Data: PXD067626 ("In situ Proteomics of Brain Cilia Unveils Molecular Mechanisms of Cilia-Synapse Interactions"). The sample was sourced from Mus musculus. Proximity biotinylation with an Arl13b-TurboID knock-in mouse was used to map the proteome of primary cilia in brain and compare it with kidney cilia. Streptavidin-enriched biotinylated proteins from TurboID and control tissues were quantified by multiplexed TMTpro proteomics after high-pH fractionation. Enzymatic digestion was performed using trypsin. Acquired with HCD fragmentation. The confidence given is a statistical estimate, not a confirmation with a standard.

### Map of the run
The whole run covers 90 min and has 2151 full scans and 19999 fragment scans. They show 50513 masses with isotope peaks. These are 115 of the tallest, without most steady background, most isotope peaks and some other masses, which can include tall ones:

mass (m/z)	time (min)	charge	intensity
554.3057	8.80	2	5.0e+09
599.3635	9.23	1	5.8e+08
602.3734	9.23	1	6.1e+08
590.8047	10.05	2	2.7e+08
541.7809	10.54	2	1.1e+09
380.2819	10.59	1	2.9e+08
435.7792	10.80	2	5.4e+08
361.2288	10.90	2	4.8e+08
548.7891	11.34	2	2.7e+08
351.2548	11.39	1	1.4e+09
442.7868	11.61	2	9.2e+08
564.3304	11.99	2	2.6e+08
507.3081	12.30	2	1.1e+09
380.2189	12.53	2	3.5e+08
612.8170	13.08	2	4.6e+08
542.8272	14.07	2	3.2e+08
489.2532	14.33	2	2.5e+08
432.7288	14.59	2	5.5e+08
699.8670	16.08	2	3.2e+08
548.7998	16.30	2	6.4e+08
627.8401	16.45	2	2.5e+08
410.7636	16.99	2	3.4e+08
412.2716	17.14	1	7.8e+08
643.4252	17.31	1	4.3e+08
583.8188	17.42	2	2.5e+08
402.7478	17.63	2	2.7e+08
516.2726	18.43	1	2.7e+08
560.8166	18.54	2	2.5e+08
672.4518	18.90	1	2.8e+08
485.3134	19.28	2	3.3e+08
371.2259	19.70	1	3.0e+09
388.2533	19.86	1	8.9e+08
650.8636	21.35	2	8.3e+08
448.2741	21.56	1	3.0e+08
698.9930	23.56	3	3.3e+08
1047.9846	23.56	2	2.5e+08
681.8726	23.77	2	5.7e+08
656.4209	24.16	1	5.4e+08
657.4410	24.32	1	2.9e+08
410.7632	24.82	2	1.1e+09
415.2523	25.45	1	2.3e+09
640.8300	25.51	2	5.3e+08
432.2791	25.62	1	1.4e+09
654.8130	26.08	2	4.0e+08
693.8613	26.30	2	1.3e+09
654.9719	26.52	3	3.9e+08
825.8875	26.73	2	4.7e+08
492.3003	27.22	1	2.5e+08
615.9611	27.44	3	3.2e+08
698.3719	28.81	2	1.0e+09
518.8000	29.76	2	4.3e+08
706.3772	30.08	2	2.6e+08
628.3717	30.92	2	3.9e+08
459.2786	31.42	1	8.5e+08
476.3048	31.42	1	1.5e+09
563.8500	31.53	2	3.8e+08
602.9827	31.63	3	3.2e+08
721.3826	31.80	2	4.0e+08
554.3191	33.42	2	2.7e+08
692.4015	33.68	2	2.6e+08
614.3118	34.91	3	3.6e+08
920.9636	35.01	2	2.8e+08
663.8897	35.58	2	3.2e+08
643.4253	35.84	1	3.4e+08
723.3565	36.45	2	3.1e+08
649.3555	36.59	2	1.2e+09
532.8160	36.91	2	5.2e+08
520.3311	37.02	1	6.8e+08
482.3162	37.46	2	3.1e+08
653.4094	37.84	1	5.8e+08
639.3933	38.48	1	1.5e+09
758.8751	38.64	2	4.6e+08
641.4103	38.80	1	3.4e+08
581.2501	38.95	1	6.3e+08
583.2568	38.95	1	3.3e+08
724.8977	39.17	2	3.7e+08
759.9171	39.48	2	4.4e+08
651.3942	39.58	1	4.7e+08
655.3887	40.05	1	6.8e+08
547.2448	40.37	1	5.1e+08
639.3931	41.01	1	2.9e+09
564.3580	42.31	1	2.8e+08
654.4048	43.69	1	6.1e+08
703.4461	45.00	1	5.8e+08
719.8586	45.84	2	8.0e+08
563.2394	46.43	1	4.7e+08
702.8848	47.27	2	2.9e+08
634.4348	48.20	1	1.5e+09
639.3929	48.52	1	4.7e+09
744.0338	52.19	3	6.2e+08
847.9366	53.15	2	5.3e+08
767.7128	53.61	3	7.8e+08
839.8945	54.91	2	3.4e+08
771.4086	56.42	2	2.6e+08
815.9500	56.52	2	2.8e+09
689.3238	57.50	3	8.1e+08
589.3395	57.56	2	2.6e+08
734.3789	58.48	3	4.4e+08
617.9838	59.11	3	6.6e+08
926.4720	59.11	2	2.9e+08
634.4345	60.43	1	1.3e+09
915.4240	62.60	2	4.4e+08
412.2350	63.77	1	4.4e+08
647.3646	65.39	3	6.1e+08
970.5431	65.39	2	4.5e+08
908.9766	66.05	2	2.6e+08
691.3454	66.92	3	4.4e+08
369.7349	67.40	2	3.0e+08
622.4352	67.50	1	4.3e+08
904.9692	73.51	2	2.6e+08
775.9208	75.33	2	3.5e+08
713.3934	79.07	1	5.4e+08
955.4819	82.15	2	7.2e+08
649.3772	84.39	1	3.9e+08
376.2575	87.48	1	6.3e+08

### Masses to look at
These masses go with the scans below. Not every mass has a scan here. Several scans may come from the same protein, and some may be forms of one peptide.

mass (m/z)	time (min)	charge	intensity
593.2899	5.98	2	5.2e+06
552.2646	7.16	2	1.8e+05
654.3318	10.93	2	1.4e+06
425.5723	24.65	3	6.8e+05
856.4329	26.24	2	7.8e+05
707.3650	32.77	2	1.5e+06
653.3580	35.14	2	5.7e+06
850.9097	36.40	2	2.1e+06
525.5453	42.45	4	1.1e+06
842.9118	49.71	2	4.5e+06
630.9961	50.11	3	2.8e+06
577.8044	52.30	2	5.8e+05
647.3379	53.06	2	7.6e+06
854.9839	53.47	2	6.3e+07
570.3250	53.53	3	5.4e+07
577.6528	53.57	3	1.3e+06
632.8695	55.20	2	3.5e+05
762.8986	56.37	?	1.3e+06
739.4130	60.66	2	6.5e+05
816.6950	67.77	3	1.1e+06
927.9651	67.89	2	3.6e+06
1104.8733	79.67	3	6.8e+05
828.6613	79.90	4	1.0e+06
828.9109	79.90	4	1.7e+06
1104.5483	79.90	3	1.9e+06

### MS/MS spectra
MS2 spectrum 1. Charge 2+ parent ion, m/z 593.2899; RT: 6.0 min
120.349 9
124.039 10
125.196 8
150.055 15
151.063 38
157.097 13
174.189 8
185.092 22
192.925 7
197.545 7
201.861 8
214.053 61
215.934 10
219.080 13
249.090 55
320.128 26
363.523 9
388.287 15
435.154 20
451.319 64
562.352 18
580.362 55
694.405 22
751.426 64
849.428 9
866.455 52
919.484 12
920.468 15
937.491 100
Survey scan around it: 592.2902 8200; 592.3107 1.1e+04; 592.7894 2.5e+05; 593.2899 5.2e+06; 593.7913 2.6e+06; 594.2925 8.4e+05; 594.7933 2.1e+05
Rank 1: TM[+15.9949]ADGNEK[+304.2071]
P(correct): 0.99
Source protein: 14-3-3 protein eta (Ywhah, P68510)
Fragment annotation: b2-CH4SO (185.09); internal-M[+15.9949]A (219.08); b2 (249.09); b3 (320.13); b4 (435.15); y1 (451.32); y2-H2O (562.35); y2 (580.36); y3 (694.41); y4 (751.43); y5-NH3 (849.43); y5 (866.46); y6-H2O (919.48); y6-NH3 (920.47); y6 (937.49)

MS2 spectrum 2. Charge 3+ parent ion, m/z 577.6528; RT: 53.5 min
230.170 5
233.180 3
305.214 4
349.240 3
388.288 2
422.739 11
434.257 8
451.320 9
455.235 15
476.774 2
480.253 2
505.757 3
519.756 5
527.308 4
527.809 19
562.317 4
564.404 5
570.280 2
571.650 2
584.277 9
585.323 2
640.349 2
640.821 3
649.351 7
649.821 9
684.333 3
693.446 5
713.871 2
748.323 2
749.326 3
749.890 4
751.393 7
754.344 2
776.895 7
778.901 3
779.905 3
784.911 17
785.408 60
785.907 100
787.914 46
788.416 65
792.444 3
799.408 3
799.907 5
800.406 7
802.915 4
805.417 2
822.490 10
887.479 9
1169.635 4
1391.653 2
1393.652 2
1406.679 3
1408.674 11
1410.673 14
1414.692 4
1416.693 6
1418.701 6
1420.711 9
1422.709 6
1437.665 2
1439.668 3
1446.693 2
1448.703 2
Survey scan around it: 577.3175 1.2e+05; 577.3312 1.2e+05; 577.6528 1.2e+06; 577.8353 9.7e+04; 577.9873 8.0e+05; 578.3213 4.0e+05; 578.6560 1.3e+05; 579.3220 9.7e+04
Rank 1: [+304.2071]-EQPLDEELK[+304.2071] with a sodium ion in place of a proton (+21.982 Da); the site is not settled
P(correct): 0.40
Source protein: Sodium/potassium-transporting ATPase subunit alpha-1 (Atp1a1, Q8VDN2), if the peptide is right
Fragment annotation: cleaved tag (305.21); y4++ (422.74); b1 (434.26); y1 (451.32); y5++ (480.25); b2 (562.32); y2 (564.40); precursor-H2O+++ (571.65); y7++ (585.32); y8-H2O++ (640.35); y8++ (649.35); y3 (693.45); b5 (887.48); y7 (1169.64)

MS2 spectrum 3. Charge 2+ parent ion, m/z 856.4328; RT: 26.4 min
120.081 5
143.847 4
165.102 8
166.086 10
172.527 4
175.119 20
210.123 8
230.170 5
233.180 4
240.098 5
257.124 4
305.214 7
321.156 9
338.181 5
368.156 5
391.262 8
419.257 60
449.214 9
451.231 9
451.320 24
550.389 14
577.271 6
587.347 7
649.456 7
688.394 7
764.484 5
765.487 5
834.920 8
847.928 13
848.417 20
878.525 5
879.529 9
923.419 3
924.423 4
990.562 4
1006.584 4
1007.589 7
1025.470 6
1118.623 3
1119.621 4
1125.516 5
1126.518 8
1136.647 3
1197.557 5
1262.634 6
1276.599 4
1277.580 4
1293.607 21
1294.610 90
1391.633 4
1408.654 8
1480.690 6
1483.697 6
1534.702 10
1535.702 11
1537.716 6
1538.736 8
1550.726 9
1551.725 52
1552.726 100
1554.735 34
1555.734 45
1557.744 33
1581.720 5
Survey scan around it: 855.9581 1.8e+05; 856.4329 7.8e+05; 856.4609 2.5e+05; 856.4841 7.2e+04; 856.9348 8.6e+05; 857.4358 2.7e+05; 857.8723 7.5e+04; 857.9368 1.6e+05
Rank 1: [+304.2071]-NPATTNQTEFER
P(correct): 0.99
Source protein: Cyclin-dependent kinase 9 (Cdk9, Q99J95)
Fragment annotation: F immonium (120.08); y1 (175.12); cleaved tag (305.21); a1 (391.26); b1 (419.26); y3 (451.23); b3 (587.35); b4 (688.39); y7 (923.42); y9 (1125.52); y11 (1293.61)

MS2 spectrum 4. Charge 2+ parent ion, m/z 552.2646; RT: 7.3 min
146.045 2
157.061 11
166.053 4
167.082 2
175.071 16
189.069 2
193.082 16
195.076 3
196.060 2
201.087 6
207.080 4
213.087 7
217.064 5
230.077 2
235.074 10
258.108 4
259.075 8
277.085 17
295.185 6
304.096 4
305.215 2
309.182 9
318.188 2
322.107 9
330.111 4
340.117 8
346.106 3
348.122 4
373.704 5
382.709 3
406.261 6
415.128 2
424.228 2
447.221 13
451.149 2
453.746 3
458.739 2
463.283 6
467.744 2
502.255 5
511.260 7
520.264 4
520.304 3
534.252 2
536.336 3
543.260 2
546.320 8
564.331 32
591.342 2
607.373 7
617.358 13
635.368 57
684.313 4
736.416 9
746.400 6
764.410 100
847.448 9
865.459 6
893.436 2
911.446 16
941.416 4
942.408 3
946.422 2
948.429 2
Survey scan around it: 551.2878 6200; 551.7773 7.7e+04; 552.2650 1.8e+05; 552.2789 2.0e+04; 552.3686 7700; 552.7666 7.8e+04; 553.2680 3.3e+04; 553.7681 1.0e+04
Rank 1: [+304.2071]-TGTAEM[+15.9949]SS
P(correct): 0.99
Source protein: ATP synthase F(1) complex subunit alpha, mitochondrial (Atp5f1a, Q03265)
Fragment annotation: y2-H2O (175.07); y2 (193.08); internal-AE (201.09); internal-M[+15.9949]S-CO (207.08); internal-M[+15.9949]S-H2O (217.06); internal-M[+15.9949]S (235.07); internal-EM[+15.9949]-H2O (259.08); internal-EM[+15.9949] (277.09); cleaved tag (305.22); y3-H2O (322.11); internal-AEM[+15.9949]-H2O (330.11); y3 (340.12); internal-AEM[+15.9949] (348.12); b1 (406.26); y4-H2O (451.15); b2 (463.28); precursor-CH4SO++ (520.26); a3 (536.34); precursor-H2O++ (543.26); b3-H2O (546.32); b3 (564.33); a4 (607.37); b4-H2O (617.36); b4 (635.37); a5 (736.42); b5-H2O (746.40); b5 (764.41); b6-CH4SO (847.45); b6-H2O (893.44); b6 (911.45)

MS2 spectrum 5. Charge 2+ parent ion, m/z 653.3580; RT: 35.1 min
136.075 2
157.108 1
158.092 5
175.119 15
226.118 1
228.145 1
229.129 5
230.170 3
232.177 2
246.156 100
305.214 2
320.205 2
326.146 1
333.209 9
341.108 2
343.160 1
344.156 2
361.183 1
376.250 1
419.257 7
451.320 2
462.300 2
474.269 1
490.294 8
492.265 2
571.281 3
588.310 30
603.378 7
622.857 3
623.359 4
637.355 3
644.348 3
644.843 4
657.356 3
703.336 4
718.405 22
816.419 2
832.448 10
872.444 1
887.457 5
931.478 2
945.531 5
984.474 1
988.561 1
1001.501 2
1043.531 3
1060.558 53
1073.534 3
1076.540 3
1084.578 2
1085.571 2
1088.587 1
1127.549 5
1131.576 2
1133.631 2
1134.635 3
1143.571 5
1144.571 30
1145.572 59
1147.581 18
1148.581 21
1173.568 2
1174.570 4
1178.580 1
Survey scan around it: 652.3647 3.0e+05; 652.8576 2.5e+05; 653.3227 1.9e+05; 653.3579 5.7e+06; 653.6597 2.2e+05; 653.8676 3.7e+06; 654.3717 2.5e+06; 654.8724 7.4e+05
Rank 1: [+304.2071]-NALQEAEAR
P(correct): 0.95
Source protein: Histone-lysine N-methyltransferase NSD2 (Nsd2, Q8BVE8)
Fragment annotation: y1-H2O (157.11); y1-NH3 (158.09); y1 (175.12); y2-H2O (228.15); y2-NH3 (229.13); y2 (246.16); cleaved tag (305.21); b1 (419.26); a2 (462.30); b2 (490.29); b3 (603.38); precursor-H2O++ (644.35); precursor-NH3++ (644.84); y6 (703.34); y7 (816.42); y8 (887.46); b7-NH3 (1043.53); b7 (1060.56)

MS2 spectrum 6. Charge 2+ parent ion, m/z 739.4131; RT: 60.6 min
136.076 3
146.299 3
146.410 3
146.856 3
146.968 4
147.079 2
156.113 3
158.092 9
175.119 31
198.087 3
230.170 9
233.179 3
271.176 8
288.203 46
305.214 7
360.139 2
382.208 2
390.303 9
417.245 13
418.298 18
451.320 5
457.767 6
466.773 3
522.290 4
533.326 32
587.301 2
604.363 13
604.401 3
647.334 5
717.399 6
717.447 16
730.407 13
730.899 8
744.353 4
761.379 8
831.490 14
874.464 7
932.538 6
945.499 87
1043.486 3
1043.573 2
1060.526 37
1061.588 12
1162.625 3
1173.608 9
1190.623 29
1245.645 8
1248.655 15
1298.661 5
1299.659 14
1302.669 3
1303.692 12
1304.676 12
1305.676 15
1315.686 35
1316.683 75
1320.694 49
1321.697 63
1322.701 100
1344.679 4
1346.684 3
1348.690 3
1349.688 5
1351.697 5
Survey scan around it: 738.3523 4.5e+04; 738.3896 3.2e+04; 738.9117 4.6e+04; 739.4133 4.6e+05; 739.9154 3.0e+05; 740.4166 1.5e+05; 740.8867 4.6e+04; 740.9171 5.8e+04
Rank 1: [+304.2071]-IDALNTEELR
P(correct): 0.99
Source protein: Oxidation resistance protein 1 (Oxr1, Q4KMM3)
Fragment annotation: y1-NH3 (158.09); y1 (175.12); y2-NH3 (271.18); y2 (288.20); cleaved tag (305.21); internal-TEE (360.14); a1 (390.30); y3 (417.25); b1 (418.30); b2 (533.33); b3 (604.36); y5 (647.33); b4 (717.45); precursor-H2O++ (730.41); precursor-NH3++ (730.90); y6-NH3 (744.35); y6 (761.38); b5 (831.49); y7 (874.46); b6 (932.54); y8 (945.50); b7-H2O (1043.57); y9 (1060.53); b7 (1061.59); a8 (1162.63); b8 (1190.62)

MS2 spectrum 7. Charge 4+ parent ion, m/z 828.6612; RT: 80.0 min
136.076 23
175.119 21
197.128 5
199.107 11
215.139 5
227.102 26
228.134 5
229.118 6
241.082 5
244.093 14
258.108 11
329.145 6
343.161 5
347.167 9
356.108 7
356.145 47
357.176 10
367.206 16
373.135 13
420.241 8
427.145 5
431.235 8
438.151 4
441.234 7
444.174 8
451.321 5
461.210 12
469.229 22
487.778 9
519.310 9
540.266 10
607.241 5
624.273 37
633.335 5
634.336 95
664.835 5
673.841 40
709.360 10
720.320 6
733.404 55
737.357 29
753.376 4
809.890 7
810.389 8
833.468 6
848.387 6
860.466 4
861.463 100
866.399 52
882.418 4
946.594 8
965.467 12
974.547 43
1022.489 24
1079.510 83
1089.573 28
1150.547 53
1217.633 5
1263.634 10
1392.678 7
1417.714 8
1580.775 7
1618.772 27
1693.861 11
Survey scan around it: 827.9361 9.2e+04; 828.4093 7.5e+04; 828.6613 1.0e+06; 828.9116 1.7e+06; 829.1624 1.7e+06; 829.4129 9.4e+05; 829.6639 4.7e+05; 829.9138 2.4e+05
Rank 1: [+304.2071]-DVDVQIDQEAYLPEEIAGGVEIYNGDR
P(correct): 0.99
Source protein: V-type proton ATPase subunit E 1 (Atp6v1e1, P50518)
Fragment annotation: Y immonium (136.08); y1 (175.12); internal-PE-CO (199.11); internal-PE (227.10); internal-VQ (228.13); internal-ID (229.12); internal-DQ (244.09); internal-QE (258.11); internal-QEA (329.15); internal-DVQ (343.16); y3 (347.17); internal-PEE (356.15); internal-QID (357.18); internal-DQE (373.14); b1 (420.24); internal-DQEA (444.17); y4 (461.21); internal-LPEE (469.23); b2 (519.31); internal-PEEIA (540.27); y5-NH3 (607.24); y5 (624.27); b3 (634.34); b4 (733.40); y6 (737.36); y15++ (809.89); y15++ M+1 (810.39); a5 (833.47); y7-H2O (848.39); b5 (861.46); y7 (866.40); y8 (965.47); b6 (974.55); y9 (1022.49); y10 (1079.51); b7 (1089.57); y11 (1150.55); b8 (1217.63); y12 (1263.63); y13 (1392.68); b10 (1417.71); b11 (1580.78); y15 (1618.77); b12 (1693.86)

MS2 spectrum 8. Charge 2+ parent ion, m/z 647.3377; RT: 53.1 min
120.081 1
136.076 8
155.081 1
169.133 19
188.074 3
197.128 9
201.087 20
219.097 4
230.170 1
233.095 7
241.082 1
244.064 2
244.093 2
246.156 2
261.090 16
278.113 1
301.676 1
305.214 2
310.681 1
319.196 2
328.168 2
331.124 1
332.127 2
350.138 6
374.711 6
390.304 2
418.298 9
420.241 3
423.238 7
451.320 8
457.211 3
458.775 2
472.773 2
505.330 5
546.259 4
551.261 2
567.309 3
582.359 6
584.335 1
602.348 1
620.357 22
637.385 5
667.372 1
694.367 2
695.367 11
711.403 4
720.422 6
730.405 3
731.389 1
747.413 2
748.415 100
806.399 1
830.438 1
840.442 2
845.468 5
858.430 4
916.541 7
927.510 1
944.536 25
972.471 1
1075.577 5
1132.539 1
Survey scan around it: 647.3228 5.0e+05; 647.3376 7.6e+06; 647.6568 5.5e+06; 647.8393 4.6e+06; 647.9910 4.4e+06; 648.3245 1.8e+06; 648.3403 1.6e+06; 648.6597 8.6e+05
Rank 1: [+304.2071]-LSDQPVMEA
P(correct): 0.99
Source protein: Prolyl endopeptidase-like (Prepl, Q8C167)
Fragment annotation: internal-PV-CO (169.13); internal-PV (197.13); y2-H2O (201.09); y2 (219.10); internal-ME-CO (233.10); internal-DQ (244.09); internal-ME (261.09); cleaved tag (305.21); internal-PVM (328.17); internal-SDQ (331.12); y3-H2O (332.13); y3 (350.14); a1 (390.30); b1 (418.30); internal-PVME (457.21); b2 (505.33); y5 (546.26); b3-H2O (602.35); b3 (620.36); a4 (720.42); b4-H2O (730.41); b4-NH3 (731.39); b4 (748.42); b5 (845.47); a6 (916.54); b6-NH3 (927.51); b6 (944.54); b7 (1075.58)

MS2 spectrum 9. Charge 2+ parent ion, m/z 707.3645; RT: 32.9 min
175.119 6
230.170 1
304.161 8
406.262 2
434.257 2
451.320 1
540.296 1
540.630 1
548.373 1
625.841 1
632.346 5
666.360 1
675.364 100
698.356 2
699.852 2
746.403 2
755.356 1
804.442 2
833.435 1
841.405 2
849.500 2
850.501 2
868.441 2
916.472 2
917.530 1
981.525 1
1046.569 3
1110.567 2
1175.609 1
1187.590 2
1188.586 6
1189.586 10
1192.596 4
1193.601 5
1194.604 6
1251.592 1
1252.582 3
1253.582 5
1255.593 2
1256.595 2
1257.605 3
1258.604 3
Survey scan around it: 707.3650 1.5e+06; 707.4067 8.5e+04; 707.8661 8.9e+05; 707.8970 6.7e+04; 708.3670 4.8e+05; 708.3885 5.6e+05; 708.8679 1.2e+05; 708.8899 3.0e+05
Rank 1: [+304.2071]-EM[+15.9949]SSILEER
P(correct): 0.90
Source protein: ATP synthase F(1) complex subunit alpha, mitochondrial (Atp5f1a, Q03265)
Fragment annotation: y1 (175.12); y2 (304.16); a1 (406.26); b1 (434.26); precursor-CH4SO++ (675.36); precursor-H2O++ (698.36); y6 (746.40); b4 (755.36); b5-CH4SO (804.44); y7 (833.44); b5 (868.44); y8-CH4SO (916.47); b6-CH4SO (917.53); b6 (981.53); b7-CH4SO (1046.57); b7 (1110.57); b8-CH4SO (1175.61)

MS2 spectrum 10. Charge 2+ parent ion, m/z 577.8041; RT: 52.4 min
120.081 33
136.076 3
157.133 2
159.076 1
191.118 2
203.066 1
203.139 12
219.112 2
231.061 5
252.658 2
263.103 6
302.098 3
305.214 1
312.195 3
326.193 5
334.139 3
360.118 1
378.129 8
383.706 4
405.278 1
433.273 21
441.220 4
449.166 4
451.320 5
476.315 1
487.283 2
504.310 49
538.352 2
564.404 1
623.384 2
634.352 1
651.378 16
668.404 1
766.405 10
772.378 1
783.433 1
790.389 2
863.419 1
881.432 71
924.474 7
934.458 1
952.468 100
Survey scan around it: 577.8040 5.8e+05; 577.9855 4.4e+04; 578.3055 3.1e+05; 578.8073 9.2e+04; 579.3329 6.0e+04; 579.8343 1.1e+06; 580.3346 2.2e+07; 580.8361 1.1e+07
Rank 1: [+304.2071]-QAFDDAIA
P(correct): 0.99
Source protein: 14-3-3 protein eta (Ywhah, P68510) (or a close relative)
Fragment annotation: F immonium (120.08); internal-AF-CO (191.12); internal-DD-CO (203.07); y2 (203.14); internal-AF (219.11); internal-DD (231.06); internal-FD (263.10); internal-DDA (302.10); cleaved tag (305.21); internal-AFD (334.14); internal-FDD (378.13); a1 (405.28); b1 (433.27); internal-AFDD (449.17); a2 (476.32); b2-NH3 (487.28); b2 (504.31); a3 (623.38); b3-NH3 (634.35); b3 (651.38); b4 (766.41); b5-H2O (863.42); b5 (881.43); a6 (924.47); b6-H2O (934.46); b6 (952.47)

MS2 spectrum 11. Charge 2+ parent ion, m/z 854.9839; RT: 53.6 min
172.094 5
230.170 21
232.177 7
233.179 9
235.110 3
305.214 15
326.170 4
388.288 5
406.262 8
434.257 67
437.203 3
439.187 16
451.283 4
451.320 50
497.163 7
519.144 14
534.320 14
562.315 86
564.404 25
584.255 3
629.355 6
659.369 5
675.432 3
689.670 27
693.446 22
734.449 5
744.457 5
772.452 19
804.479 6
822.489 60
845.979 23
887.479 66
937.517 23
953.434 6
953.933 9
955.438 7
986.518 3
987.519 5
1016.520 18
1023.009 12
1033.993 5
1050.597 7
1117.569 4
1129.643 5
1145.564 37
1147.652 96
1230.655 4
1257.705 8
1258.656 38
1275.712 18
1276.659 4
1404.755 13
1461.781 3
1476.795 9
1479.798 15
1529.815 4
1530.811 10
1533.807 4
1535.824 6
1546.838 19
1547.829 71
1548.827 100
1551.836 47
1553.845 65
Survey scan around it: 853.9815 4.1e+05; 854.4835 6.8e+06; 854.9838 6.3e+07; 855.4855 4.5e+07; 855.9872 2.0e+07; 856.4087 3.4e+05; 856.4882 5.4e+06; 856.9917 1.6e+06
Rank 1: [+304.2071]-EQPLDEELK[+304.2071]
P(correct): 0.99
Source protein: Sodium/potassium-transporting ATPase subunit alpha-1 (Atp1a1, Q8VDN2)
Fragment annotation: cleaved tag (305.21); internal-PLD (326.17); a1 (406.26); b1 (434.26); y1 (451.32); a2 (534.32); b2 (562.32); y2 (564.40); internal-PLDEE (584.26); y8-H2O++ (629.36); b3 (659.37); y3-H2O (675.43); y3 (693.45); a4 (744.46); b4 (772.45); y4-H2O (804.48); y4 (822.49); precursor-H2O++ (845.98); b5 (887.48); y5 (937.52); b6 (1016.52); y6 (1050.60); a7 (1117.57); y7-H2O (1129.64); b7 (1145.56); y7 (1147.65); a8 (1230.66); y8-H2O (1257.71); b8 (1258.66); y8 (1275.71)

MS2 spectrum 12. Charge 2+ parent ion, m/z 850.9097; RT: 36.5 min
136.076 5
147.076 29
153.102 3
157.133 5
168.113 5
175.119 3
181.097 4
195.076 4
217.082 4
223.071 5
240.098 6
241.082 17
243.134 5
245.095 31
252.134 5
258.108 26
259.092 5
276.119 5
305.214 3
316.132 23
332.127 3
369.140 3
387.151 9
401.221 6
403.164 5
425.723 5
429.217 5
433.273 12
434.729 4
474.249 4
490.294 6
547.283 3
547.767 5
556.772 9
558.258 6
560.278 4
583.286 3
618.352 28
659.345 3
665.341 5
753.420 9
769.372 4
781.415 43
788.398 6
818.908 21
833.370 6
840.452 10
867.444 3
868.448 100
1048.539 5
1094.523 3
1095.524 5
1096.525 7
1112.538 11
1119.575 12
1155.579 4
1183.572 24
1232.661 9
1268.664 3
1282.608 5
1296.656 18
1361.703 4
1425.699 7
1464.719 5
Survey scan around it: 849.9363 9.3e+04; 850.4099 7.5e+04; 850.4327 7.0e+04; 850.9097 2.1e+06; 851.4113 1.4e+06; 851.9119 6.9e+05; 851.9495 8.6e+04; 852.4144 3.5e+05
Rank 1: [+304.2071]-QGQYSPM[+15.9949]AIEEQ
P(correct): 0.95
Source protein: ATP synthase F(1) complex subunit alpha, mitochondrial (Atp5f1a, Q03265)
Fragment annotation: Y immonium (136.08); y1 (147.08); internal-IE (243.13); internal-PM[+15.9949] (245.10); y2-H2O (258.11); y2-NH3 (259.09); y2 (276.12); cleaved tag (305.21); internal-PM[+15.9949]A (316.13); internal-SPM[+15.9949] (332.13); y3-H2O (387.15); internal-SPM[+15.9949]A (403.16); internal-PM[+15.9949]AI (429.22); b1 (433.27); b2 (490.29); internal-PM[+15.9949]AIE (558.26); b3 (618.35); a4 (753.42); y7-CH4SO (769.37); b4 (781.42); precursor-CH4SO++ (818.91); y7 (833.37); a5 (840.45); b5 (868.45); b7-CH4SO (1048.54); b7-H2O (1094.52); b7 (1112.54); b8-CH4SO (1119.58); a8 (1155.58); b8 (1183.57); b9-CH4SO (1232.66); a9 (1268.66); b9 (1296.66); b10-CH4SO (1361.70); b10 (1425.70)

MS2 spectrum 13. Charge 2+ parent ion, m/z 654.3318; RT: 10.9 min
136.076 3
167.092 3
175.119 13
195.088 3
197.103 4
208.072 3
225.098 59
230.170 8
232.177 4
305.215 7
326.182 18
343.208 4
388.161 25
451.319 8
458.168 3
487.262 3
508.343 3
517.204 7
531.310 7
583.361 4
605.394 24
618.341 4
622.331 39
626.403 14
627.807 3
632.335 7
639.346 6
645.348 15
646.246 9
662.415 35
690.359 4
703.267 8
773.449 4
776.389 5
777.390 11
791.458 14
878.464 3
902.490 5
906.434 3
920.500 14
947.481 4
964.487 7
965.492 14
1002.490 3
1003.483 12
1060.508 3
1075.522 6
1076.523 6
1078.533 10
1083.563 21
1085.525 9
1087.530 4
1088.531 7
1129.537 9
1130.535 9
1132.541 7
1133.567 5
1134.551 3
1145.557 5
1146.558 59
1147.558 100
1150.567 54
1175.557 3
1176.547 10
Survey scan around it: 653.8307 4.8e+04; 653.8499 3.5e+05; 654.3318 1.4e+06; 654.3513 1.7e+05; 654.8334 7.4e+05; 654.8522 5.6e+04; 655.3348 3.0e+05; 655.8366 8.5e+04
Rank 1: SHYEEGPGK[+304.2071]
P(correct): 0.99
Source protein: Cytochrome c oxidase subunit 7C, mitochondrial (Cox7c, P17665)
Fragment annotation: Y immonium (136.08); a2 (197.10); b2 (225.10); cleaved tag (305.22); b3 (388.16); y1 (451.32); y2 (508.34); b4 (517.20); y3 (605.39); b5 (646.25); y4 (662.42); b6 (703.27); y5-H2O (773.45); y5 (791.46); y6-H2O (902.49); y6 (920.50); y7 (1083.56)

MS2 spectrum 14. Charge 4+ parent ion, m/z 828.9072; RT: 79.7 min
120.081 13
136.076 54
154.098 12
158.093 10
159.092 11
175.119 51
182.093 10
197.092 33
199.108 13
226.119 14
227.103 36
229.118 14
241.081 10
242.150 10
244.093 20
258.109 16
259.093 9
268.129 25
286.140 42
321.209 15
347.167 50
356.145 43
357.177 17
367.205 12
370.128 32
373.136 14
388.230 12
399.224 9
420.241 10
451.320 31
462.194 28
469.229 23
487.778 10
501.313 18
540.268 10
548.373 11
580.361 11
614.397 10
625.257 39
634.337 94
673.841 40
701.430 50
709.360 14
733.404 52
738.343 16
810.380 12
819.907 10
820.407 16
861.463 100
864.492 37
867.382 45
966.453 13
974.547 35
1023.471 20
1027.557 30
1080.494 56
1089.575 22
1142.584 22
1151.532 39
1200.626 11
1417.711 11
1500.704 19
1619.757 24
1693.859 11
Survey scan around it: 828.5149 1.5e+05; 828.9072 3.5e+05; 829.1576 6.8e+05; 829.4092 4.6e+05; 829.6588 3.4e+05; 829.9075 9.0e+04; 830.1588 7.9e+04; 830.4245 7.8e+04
Compared with scan 7, this peptide measures about 0.98 Da heavier. Recurring here: scan 7's b4, b5, b6, b7, b10, b12, y1 and y3. Shifted by that mass: scan 7's y4 to 462.19, y5 to 625.26, y6 to 738.34, y7 to 867.38, y8 to 966.45.
Rank 1: [+304.2071]-DVDVQIDQEAYLPEEIAGGVEIYN[+0.9840]GDR
P(correct): 0.99
Source protein: V-type proton ATPase subunit E 1 (Atp6v1e1, P50518)
Fragment annotation: Y immonium (136.08); y1-NH3 (158.09); y1 (175.12); internal-PE-CO (199.11); internal-PE (227.10); internal-ID (229.12); internal-EE-H2O (241.08); internal-QI (242.15); internal-DQ (244.09); internal-QE (258.11); internal-EE (259.09); internal-GVE-H2O (268.13); internal-GVE (286.14); y3 (347.17); internal-PEE (356.15); internal-QID (357.18); internal-DQE (373.14); internal-GVEI (399.22); b1 (420.24); y4 (462.19); internal-LPEE (469.23); internal-PEEIA (540.27); y5 (625.26); b3 (634.34); b4 (733.40); y6 (738.34); y15++ (810.38); b5 (861.46); y7 (867.38); y8 (966.45); b6 (974.55); y9 (1023.47); y10 (1080.49); b7 (1089.58); y11 (1151.53); b10 (1417.71); y15 (1619.76); b12 (1693.86)

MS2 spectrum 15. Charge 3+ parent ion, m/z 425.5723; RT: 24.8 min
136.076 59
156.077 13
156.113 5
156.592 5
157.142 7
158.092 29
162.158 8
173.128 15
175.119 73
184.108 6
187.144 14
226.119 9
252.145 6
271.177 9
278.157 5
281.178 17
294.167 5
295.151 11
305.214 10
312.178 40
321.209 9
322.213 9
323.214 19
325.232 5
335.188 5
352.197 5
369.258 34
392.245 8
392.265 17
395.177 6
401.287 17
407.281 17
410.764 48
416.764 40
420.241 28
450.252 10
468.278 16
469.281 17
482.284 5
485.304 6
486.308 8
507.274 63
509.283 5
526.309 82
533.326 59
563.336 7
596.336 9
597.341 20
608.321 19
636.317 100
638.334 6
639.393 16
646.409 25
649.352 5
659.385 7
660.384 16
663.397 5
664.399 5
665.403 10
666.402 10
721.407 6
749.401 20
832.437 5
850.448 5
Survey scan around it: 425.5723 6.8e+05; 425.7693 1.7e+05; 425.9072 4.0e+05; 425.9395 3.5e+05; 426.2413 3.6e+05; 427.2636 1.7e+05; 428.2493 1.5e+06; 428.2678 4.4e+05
Rank 1: [+304.2071]-SDELTIHR
P(correct): 0.99
Source protein: Jouberin (Ahi1, Q8K3E5)
Fragment annotation: y2++ (156.59); y1-NH3 (158.09); y1 (175.12); y2-H2O (294.17); y2-NH3 (295.15); cleaved tag (305.21); y2 (312.18); internal-TIH (352.20); b1 (392.25); b2 (507.27); y4-NH3 (509.28); y4 (526.31); a3 (608.32); b3 (636.32); y5 (639.39); a4 (721.41); b4 (749.40); b5-H2O (832.44); b5 (850.45)

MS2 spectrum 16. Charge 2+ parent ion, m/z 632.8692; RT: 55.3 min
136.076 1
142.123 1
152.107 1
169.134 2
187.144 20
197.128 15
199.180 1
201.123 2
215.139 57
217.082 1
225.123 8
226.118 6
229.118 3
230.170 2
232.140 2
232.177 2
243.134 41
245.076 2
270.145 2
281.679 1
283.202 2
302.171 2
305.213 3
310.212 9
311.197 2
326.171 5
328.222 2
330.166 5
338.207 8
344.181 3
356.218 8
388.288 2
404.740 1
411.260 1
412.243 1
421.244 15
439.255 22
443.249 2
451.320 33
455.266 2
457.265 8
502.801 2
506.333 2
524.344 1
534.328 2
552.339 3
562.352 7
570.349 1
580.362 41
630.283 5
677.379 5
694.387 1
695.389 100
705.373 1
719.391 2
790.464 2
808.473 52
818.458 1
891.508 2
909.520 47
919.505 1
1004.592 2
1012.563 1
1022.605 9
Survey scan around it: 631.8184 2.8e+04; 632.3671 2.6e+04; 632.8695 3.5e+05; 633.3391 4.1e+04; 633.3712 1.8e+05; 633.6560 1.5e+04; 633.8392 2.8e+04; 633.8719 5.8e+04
Rank 1: ELLTLDEK[+304.2071]
P(correct): 0.99
Source protein: Small ribosomal subunit protein uS4 (Rps9, Q6ZWN5)
Fragment annotation: internal-LD-CO (201.12); a2 (215.14); internal-DE-CO (217.08); b2-H2O (225.12); internal-LD (229.12); b2 (243.13); internal-DE (245.08); cleaved tag (305.21); a3 (328.22); internal-TLD (330.17); b3-H2O (338.21); b3 (356.22); y4++ (404.74); b4-H2O (439.26); internal-LTLD (443.25); y1 (451.32); y5++ (455.27); b4 (457.27); y6-H2O++ (502.80); b5-H2O (552.34); y2-H2O (562.35); b5 (570.35); y2 (580.36); y3-H2O (677.38); y3 (695.39); y4-H2O (790.46); y4 (808.47); y5-H2O (891.51); y5 (909.52); y6-H2O (1004.59); y6 (1022.61)

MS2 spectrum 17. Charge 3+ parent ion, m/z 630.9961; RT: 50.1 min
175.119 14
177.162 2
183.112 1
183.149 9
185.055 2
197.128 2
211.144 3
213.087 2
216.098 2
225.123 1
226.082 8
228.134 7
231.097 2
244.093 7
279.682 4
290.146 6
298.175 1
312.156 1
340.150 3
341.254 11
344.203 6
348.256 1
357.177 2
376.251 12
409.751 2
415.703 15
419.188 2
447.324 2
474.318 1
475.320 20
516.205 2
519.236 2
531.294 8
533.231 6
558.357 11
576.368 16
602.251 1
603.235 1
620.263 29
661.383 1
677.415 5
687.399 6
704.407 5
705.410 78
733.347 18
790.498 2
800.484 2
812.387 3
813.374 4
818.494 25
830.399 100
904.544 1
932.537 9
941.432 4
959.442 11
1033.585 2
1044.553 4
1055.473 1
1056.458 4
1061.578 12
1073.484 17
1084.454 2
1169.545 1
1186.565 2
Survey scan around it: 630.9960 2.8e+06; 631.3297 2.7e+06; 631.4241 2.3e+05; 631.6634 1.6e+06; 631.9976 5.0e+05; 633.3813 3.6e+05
Rank 1: [+304.2071]-AVTELNEPLSNEDR
P(correct): 0.99
Source protein: 14-3-3 protein eta (Ywhah, P68510)
Fragment annotation: y1 (175.12); internal-PL-CO (183.15); internal-PL (211.14); internal-TE-H2O (213.09); internal-NE-CO (216.10); internal-NE-H2O (226.08); internal-LN (228.13); internal-TE (231.10); internal-NE (244.09); y2 (290.15); internal-PLS (298.18); a1 (348.26); internal-ELN (357.18); b1 (376.25); y7++ (415.70); y3 (419.19); a2 (447.32); b2 (475.32); y4-NH3 (516.21); y4 (533.23); b3-H2O (558.36); b3 (576.37); y5-H2O (602.25); y5-NH3 (603.24); y5 (620.26); a4 (677.42); b4-H2O (687.40); b4 (705.41); y6 (733.35); a5 (790.50); b5-H2O (800.48); y7-H2O (812.39); y7-NH3 (813.37); b5 (818.49); y7 (830.40); a6 (904.54); b6 (932.54); y8-H2O (941.43); y8 (959.44); a7 (1033.59); b7-NH3 (1044.55); y9-H2O (1055.47); y9-NH3 (1056.46); b7 (1061.58); y9 (1073.48); y10-NH3 (1169.55); y10 (1186.57)

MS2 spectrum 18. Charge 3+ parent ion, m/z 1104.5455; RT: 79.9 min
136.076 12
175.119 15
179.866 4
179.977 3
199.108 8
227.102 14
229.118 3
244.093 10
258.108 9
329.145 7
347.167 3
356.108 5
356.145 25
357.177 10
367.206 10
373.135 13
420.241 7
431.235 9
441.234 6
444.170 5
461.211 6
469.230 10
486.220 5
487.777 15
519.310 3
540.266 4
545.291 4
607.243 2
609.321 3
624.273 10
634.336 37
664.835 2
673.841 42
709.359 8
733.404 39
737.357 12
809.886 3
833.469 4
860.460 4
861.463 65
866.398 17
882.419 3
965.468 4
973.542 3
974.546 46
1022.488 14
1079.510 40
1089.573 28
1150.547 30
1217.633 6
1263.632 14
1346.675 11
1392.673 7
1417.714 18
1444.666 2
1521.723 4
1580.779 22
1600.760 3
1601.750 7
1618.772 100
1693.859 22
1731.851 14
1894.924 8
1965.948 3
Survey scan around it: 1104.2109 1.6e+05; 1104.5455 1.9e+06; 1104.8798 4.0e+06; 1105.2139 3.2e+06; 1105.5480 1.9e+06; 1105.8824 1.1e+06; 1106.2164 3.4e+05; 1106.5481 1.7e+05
Same neutral mass as scan 7, at another charge and at about the same time. Shared peaks include that scan's y8, y9, y10, y11, y12, y13, y15 and y15++.
Rank 1: [+304.2071]-DVDVQIDQEAYLPEEIAGGVEIYNGDR
P(correct): 0.99
Source protein: V-type proton ATPase subunit E 1 (Atp6v1e1, P50518)
Fragment annotation: Y immonium (136.08); y1 (175.12); internal-PE-CO (199.11); internal-PE (227.10); internal-ID (229.12); internal-DQ (244.09); internal-QE (258.11); internal-QEA (329.15); y3 (347.17); internal-PEE (356.15); internal-QID (357.18); internal-DQE (373.14); b1 (420.24); internal-DQEA (444.17); y4 (461.21); internal-LPEE (469.23); internal-IDQE (486.22); b2 (519.31); internal-PEEIA (540.27); y5-NH3 (607.24); y5 (624.27); b3 (634.34); b4 (733.40); y6 (737.36); y15++ (809.89); a5 (833.47); b5 (861.46); y7 (866.40); y8 (965.47); b6 (974.55); y9 (1022.49); y10 (1079.51); b7 (1089.57); y11 (1150.55); b8 (1217.63); y12 (1263.63); b9 (1346.68); y13 (1392.67); b10 (1417.71); y14 (1521.72); b11 (1580.78); y15-H2O (1600.76); y15-NH3 (1601.75); y15 (1618.77); b12 (1693.86); y16 (1731.85); y17 (1894.92); y18 (1965.95)

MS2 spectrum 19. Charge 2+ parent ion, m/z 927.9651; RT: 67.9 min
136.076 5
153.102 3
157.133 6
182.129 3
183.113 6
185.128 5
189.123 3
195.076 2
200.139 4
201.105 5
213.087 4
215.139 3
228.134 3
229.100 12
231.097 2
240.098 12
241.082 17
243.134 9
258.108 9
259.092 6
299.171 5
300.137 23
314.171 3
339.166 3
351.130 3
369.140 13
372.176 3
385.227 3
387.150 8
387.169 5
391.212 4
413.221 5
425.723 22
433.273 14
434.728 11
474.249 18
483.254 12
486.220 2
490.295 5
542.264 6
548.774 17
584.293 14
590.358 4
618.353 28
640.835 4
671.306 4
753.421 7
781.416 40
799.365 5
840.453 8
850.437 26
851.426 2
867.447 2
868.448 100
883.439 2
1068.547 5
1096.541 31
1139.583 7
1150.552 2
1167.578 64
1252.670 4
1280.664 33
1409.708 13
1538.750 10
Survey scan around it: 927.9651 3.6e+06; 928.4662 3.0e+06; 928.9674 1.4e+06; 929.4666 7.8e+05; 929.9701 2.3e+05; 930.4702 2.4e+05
Relative to scan 12, the neutral mass is about 154.11 Da heavier. Recurring here: that scan's b1, b2, b3, b4 and b5.
Rank 1: [+304.2071]-QGQYSPMAIEEQVA
P(correct): 0.99
Source protein: ATP synthase F(1) complex subunit alpha, mitochondrial (Atp5f1a, Q03265)
Fragment annotation: Y immonium (136.08); internal-AI-CO (157.13); internal-AI (185.13); y2 (189.12); internal-QV-CO (200.14); internal-PM-CO (201.11); internal-IE-CO (215.14); internal-QV (228.13); internal-PM (229.10); internal-EE-CO (231.10); internal-EQ-H2O (240.10); internal-EE-H2O (241.08); internal-IE (243.13); internal-EQ (258.11); internal-EE (259.09); y3-H2O (299.17); internal-PMA (300.14); internal-AIE (314.17); internal-EEQ-H2O (369.14); internal-IEE (372.18); internal-EEQ (387.15); internal-SPMA (387.17); internal-PMAI (413.22); b1 (433.27); internal-EEQV (486.22); b2 (490.30); internal-PMAIE (542.26); a3 (590.36); b3 (618.35); internal-PMAIEE (671.31); a4 (753.42); b4 (781.42); a5 (840.45); b5-H2O (850.44); b5-NH3 (851.43); b5 (868.45); a7 (1068.55); b7 (1096.54); a8 (1139.58); b8-NH3 (1150.55); b8 (1167.58); a9 (1252.67); b9 (1280.66); b10 (1409.71); b11 (1538.75)

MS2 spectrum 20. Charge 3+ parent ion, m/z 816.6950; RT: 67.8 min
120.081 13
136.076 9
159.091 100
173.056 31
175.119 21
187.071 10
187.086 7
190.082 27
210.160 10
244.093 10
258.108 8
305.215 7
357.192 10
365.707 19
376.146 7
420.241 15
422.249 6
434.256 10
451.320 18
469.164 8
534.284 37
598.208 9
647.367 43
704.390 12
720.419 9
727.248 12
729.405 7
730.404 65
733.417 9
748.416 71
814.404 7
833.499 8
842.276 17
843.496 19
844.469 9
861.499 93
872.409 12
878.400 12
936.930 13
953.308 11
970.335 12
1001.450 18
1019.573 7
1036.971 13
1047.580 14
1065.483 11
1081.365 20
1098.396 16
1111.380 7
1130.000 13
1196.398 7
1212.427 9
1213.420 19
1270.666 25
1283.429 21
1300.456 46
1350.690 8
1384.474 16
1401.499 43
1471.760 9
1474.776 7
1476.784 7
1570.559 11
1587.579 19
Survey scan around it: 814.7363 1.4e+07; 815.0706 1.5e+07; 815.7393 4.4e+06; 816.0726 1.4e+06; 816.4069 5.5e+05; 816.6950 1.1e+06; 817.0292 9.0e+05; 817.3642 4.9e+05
Rank 1: not identified

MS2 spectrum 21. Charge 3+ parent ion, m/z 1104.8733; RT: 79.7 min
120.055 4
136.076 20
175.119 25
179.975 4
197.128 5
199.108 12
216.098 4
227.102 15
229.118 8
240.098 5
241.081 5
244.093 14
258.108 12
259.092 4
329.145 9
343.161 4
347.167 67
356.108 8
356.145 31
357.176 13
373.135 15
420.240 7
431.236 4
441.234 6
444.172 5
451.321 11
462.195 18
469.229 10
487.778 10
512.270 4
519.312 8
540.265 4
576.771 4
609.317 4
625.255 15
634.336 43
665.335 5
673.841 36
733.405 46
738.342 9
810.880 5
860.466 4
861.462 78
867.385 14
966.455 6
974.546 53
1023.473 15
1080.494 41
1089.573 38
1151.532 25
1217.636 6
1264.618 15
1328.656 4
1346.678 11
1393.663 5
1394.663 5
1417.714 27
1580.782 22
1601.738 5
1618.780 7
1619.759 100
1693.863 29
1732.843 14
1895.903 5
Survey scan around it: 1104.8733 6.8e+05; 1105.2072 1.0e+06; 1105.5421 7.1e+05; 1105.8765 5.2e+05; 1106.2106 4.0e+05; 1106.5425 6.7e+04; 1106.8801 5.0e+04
Same neutral mass as scan 14, at another charge and at about the same time. The peaks in common include that scan's y5, y6, y7, y8, y9, y10, y11 and y15.
Rank 1: [+304.2071]-DVDVQIDQEAYLPEEIAGGVEIYN[+0.9840]GDR
P(correct): 0.99
Source protein: V-type proton ATPase subunit E 1 (Atp6v1e1, P50518)
Fragment annotation: Y immonium (136.08); y1 (175.12); internal-PE-CO (199.11); internal-DQ-CO (216.10); internal-PE (227.10); internal-ID (229.12); internal-QE-H2O (240.10); internal-EE-H2O (241.08); internal-DQ (244.09); internal-QE (258.11); internal-EE (259.09); internal-QEA (329.15); internal-DVQ (343.16); y3 (347.17); internal-PEE (356.15); internal-QID (357.18); internal-DQE (373.14); b1 (420.24); internal-DQEA (444.17); y4 (462.20); internal-LPEE (469.23); b2 (519.31); internal-PEEIA (540.27); y5 (625.26); b3 (634.34); b4 (733.41); y6 (738.34); b5 (861.46); y7 (867.39); y8 (966.46); b6 (974.55); y9 (1023.47); y10 (1080.49); b7 (1089.57); y11 (1151.53); b8 (1217.64); y12 (1264.62); b9-H2O (1328.66); b9 (1346.68); y13 (1393.66); y13 M+1 (1394.66); b10 (1417.71); b11 (1580.78); y15-H2O (1601.74); y15 (1619.76); b12 (1693.86); y16 (1732.84); y17 (1895.90)

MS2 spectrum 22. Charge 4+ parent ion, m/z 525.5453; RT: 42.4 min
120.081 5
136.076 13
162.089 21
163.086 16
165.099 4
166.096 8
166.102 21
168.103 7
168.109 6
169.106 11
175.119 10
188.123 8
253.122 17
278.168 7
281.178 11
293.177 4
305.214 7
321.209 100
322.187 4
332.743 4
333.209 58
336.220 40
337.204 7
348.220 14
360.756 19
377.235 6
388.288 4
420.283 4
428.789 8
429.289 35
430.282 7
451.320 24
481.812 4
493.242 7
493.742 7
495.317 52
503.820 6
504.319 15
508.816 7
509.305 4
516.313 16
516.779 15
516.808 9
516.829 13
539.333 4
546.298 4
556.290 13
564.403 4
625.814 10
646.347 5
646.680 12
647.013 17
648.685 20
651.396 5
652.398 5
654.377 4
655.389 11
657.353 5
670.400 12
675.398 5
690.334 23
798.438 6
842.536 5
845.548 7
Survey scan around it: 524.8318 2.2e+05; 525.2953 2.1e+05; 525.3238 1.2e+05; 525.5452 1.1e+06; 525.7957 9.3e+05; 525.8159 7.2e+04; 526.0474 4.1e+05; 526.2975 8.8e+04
Rank 1: [+304.2071]-RDSETEVEELRK[+304.2071]
P(correct): 0.90
Source protein: Oxidation resistance protein 1 (Oxr1, Q4KMM3)
Fragment annotation: cleaved tag (305.21); y3++ (360.76); y1 (451.32); y6++ (539.33); b8++ (625.81); b3-NH3 (646.35); y8++ (654.38); b9++ (690.33)

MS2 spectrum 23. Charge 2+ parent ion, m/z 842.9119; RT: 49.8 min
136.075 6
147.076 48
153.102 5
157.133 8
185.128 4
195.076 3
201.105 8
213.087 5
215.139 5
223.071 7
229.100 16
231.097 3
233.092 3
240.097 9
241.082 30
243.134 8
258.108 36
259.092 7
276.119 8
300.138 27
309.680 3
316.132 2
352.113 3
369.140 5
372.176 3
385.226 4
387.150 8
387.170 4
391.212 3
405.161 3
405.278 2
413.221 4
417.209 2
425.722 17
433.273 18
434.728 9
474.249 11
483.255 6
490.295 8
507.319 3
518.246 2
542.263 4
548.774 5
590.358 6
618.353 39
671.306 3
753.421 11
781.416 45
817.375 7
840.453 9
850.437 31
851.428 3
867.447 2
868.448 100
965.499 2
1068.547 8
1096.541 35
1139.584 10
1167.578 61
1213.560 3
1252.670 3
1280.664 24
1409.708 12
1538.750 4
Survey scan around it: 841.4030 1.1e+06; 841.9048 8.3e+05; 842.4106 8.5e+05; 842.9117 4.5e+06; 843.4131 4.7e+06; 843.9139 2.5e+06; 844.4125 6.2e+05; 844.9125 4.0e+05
Compared with scan 12, this peptide measures about 16.00 Da lighter. The peaks in common include scan 12's b1, b2, b3, b4, b5, y1 and y2. Shifted by that mass: that scan's b7 to 1096.54, b8 to 1167.58, b9 to 1280.66, b10 to 1409.71, y7 to 817.38.
Rank 1: [+304.2071]-QGQYSPMAIEEQ
P(correct): 0.99
Source protein: ATP synthase F(1) complex subunit alpha, mitochondrial (Atp5f1a, Q03265)
Fragment annotation: Y immonium (136.08); y1 (147.08); internal-AI-CO (157.13); internal-AI (185.13); internal-PM-CO (201.11); internal-IE-CO (215.14); internal-PM (229.10); internal-IE (243.13); y2-H2O (258.11); y2-NH3 (259.09); y2 (276.12); internal-PMA (300.14); internal-SPM (316.13); internal-IEE (372.18); y3-H2O (387.15); internal-SPMA (387.17); y3 (405.16); a1 (405.28); internal-PMAI (413.22); b1 (433.27); b2 (490.30); y4 (518.25); internal-PMAIE (542.26); a3 (590.36); b3 (618.35); internal-PMAIEE (671.31); a4 (753.42); b4 (781.42); y7 (817.38); a5 (840.45); b5-H2O (850.44); b5-NH3 (851.43); b5 (868.45); b6 (965.50); a7 (1068.55); b7 (1096.54); a8 (1139.58); b8 (1167.58); a9 (1252.67); b9 (1280.66); b10 (1409.71); b11 (1538.75)

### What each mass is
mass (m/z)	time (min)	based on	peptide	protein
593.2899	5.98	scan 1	TM[+15.9949]ADGNEK[+304.2071]	Ywhah
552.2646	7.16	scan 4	[+304.2071]-TGTAEM[+15.9949]SS	Atp5f1a
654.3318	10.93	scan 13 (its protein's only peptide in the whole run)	SHYEEGPGK[+304.2071]	Cox7c (rests on one peptide)
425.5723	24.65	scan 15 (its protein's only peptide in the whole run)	[+304.2071]-SDELTIHR	Ahi1 (rests on one peptide)
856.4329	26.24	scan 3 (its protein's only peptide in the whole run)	[+304.2071]-NPATTNQTEFER	Cdk9 (rests on one peptide)
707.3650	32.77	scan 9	[+304.2071]-EM[+15.9949]SSILEER	Atp5f1a
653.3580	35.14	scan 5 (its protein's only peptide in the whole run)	[+304.2071]-NALQEAEAR	Nsd2 (rests on one peptide)
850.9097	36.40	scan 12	[+304.2071]-QGQYSPM[+15.9949]AIEEQ	Atp5f1a
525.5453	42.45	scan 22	[+304.2071]-RDSETEVEELRK[+304.2071]	Oxr1
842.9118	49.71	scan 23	[+304.2071]-QGQYSPMAIEEQ	Atp5f1a
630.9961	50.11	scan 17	[+304.2071]-AVTELNEPLSNEDR	Ywhah
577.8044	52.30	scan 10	[+304.2071]-QAFDDAIA	Ywhah (or a close relative)
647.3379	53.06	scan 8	[+304.2071]-LSDQPVMEA	Prepl
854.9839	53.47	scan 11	[+304.2071]-EQPLDEELK[+304.2071]	Atp1a1
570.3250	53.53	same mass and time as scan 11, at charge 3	[+304.2071]-EQPLDEELK[+304.2071]	Atp1a1
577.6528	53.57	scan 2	[+304.2071]-EQPLDEELK[+304.2071] with a sodium ion in place of a proton (+21.982 Da) (unlocalised) (only a guess)	Atp1a1, if the peptide is right
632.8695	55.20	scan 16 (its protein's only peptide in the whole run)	ELLTLDEK[+304.2071]	Rps9 (rests on one peptide)
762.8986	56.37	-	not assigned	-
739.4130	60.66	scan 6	[+304.2071]-IDALNTEELR	Oxr1
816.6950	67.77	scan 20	not assigned	-
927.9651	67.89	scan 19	[+304.2071]-QGQYSPMAIEEQVA	Atp5f1a
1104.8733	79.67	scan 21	[+304.2071]-DVDVQIDQEAYLPEEIAGGVEIYN[+0.9840]GDR	Atp6v1e1
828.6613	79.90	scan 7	[+304.2071]-DVDVQIDQEAYLPEEIAGGVEIYNGDR	Atp6v1e1
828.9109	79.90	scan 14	[+304.2071]-DVDVQIDQEAYLPEEIAGGVEIYN[+0.9840]GDR	Atp6v1e1
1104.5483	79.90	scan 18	[+304.2071]-DVDVQIDQEAYLPEEIAGGVEIYNGDR	Atp6v1e1

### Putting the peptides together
- Scans 1, 10 and 17: 3 peptides of 14-3-3 protein eta (Ywhah, P68510). These scans cover residues 29-42, 70-77 and 199-206 of its 246 residues. 1 of the peptides could also come from a close relative.
- Scans 4, 9, 12, 19 and 23: 4 peptides of ATP synthase F(1) complex subunit alpha, mitochondrial (Atp5f1a, Q03265). These scans cover residues 46-58 and 473-486 of its 553 residues.
- Scans 6 and 22: 2 peptides of Oxidation resistance protein 1 (Oxr1, Q4KMM3). These scans cover residues 486-497 and 656-665 of its 866 residues.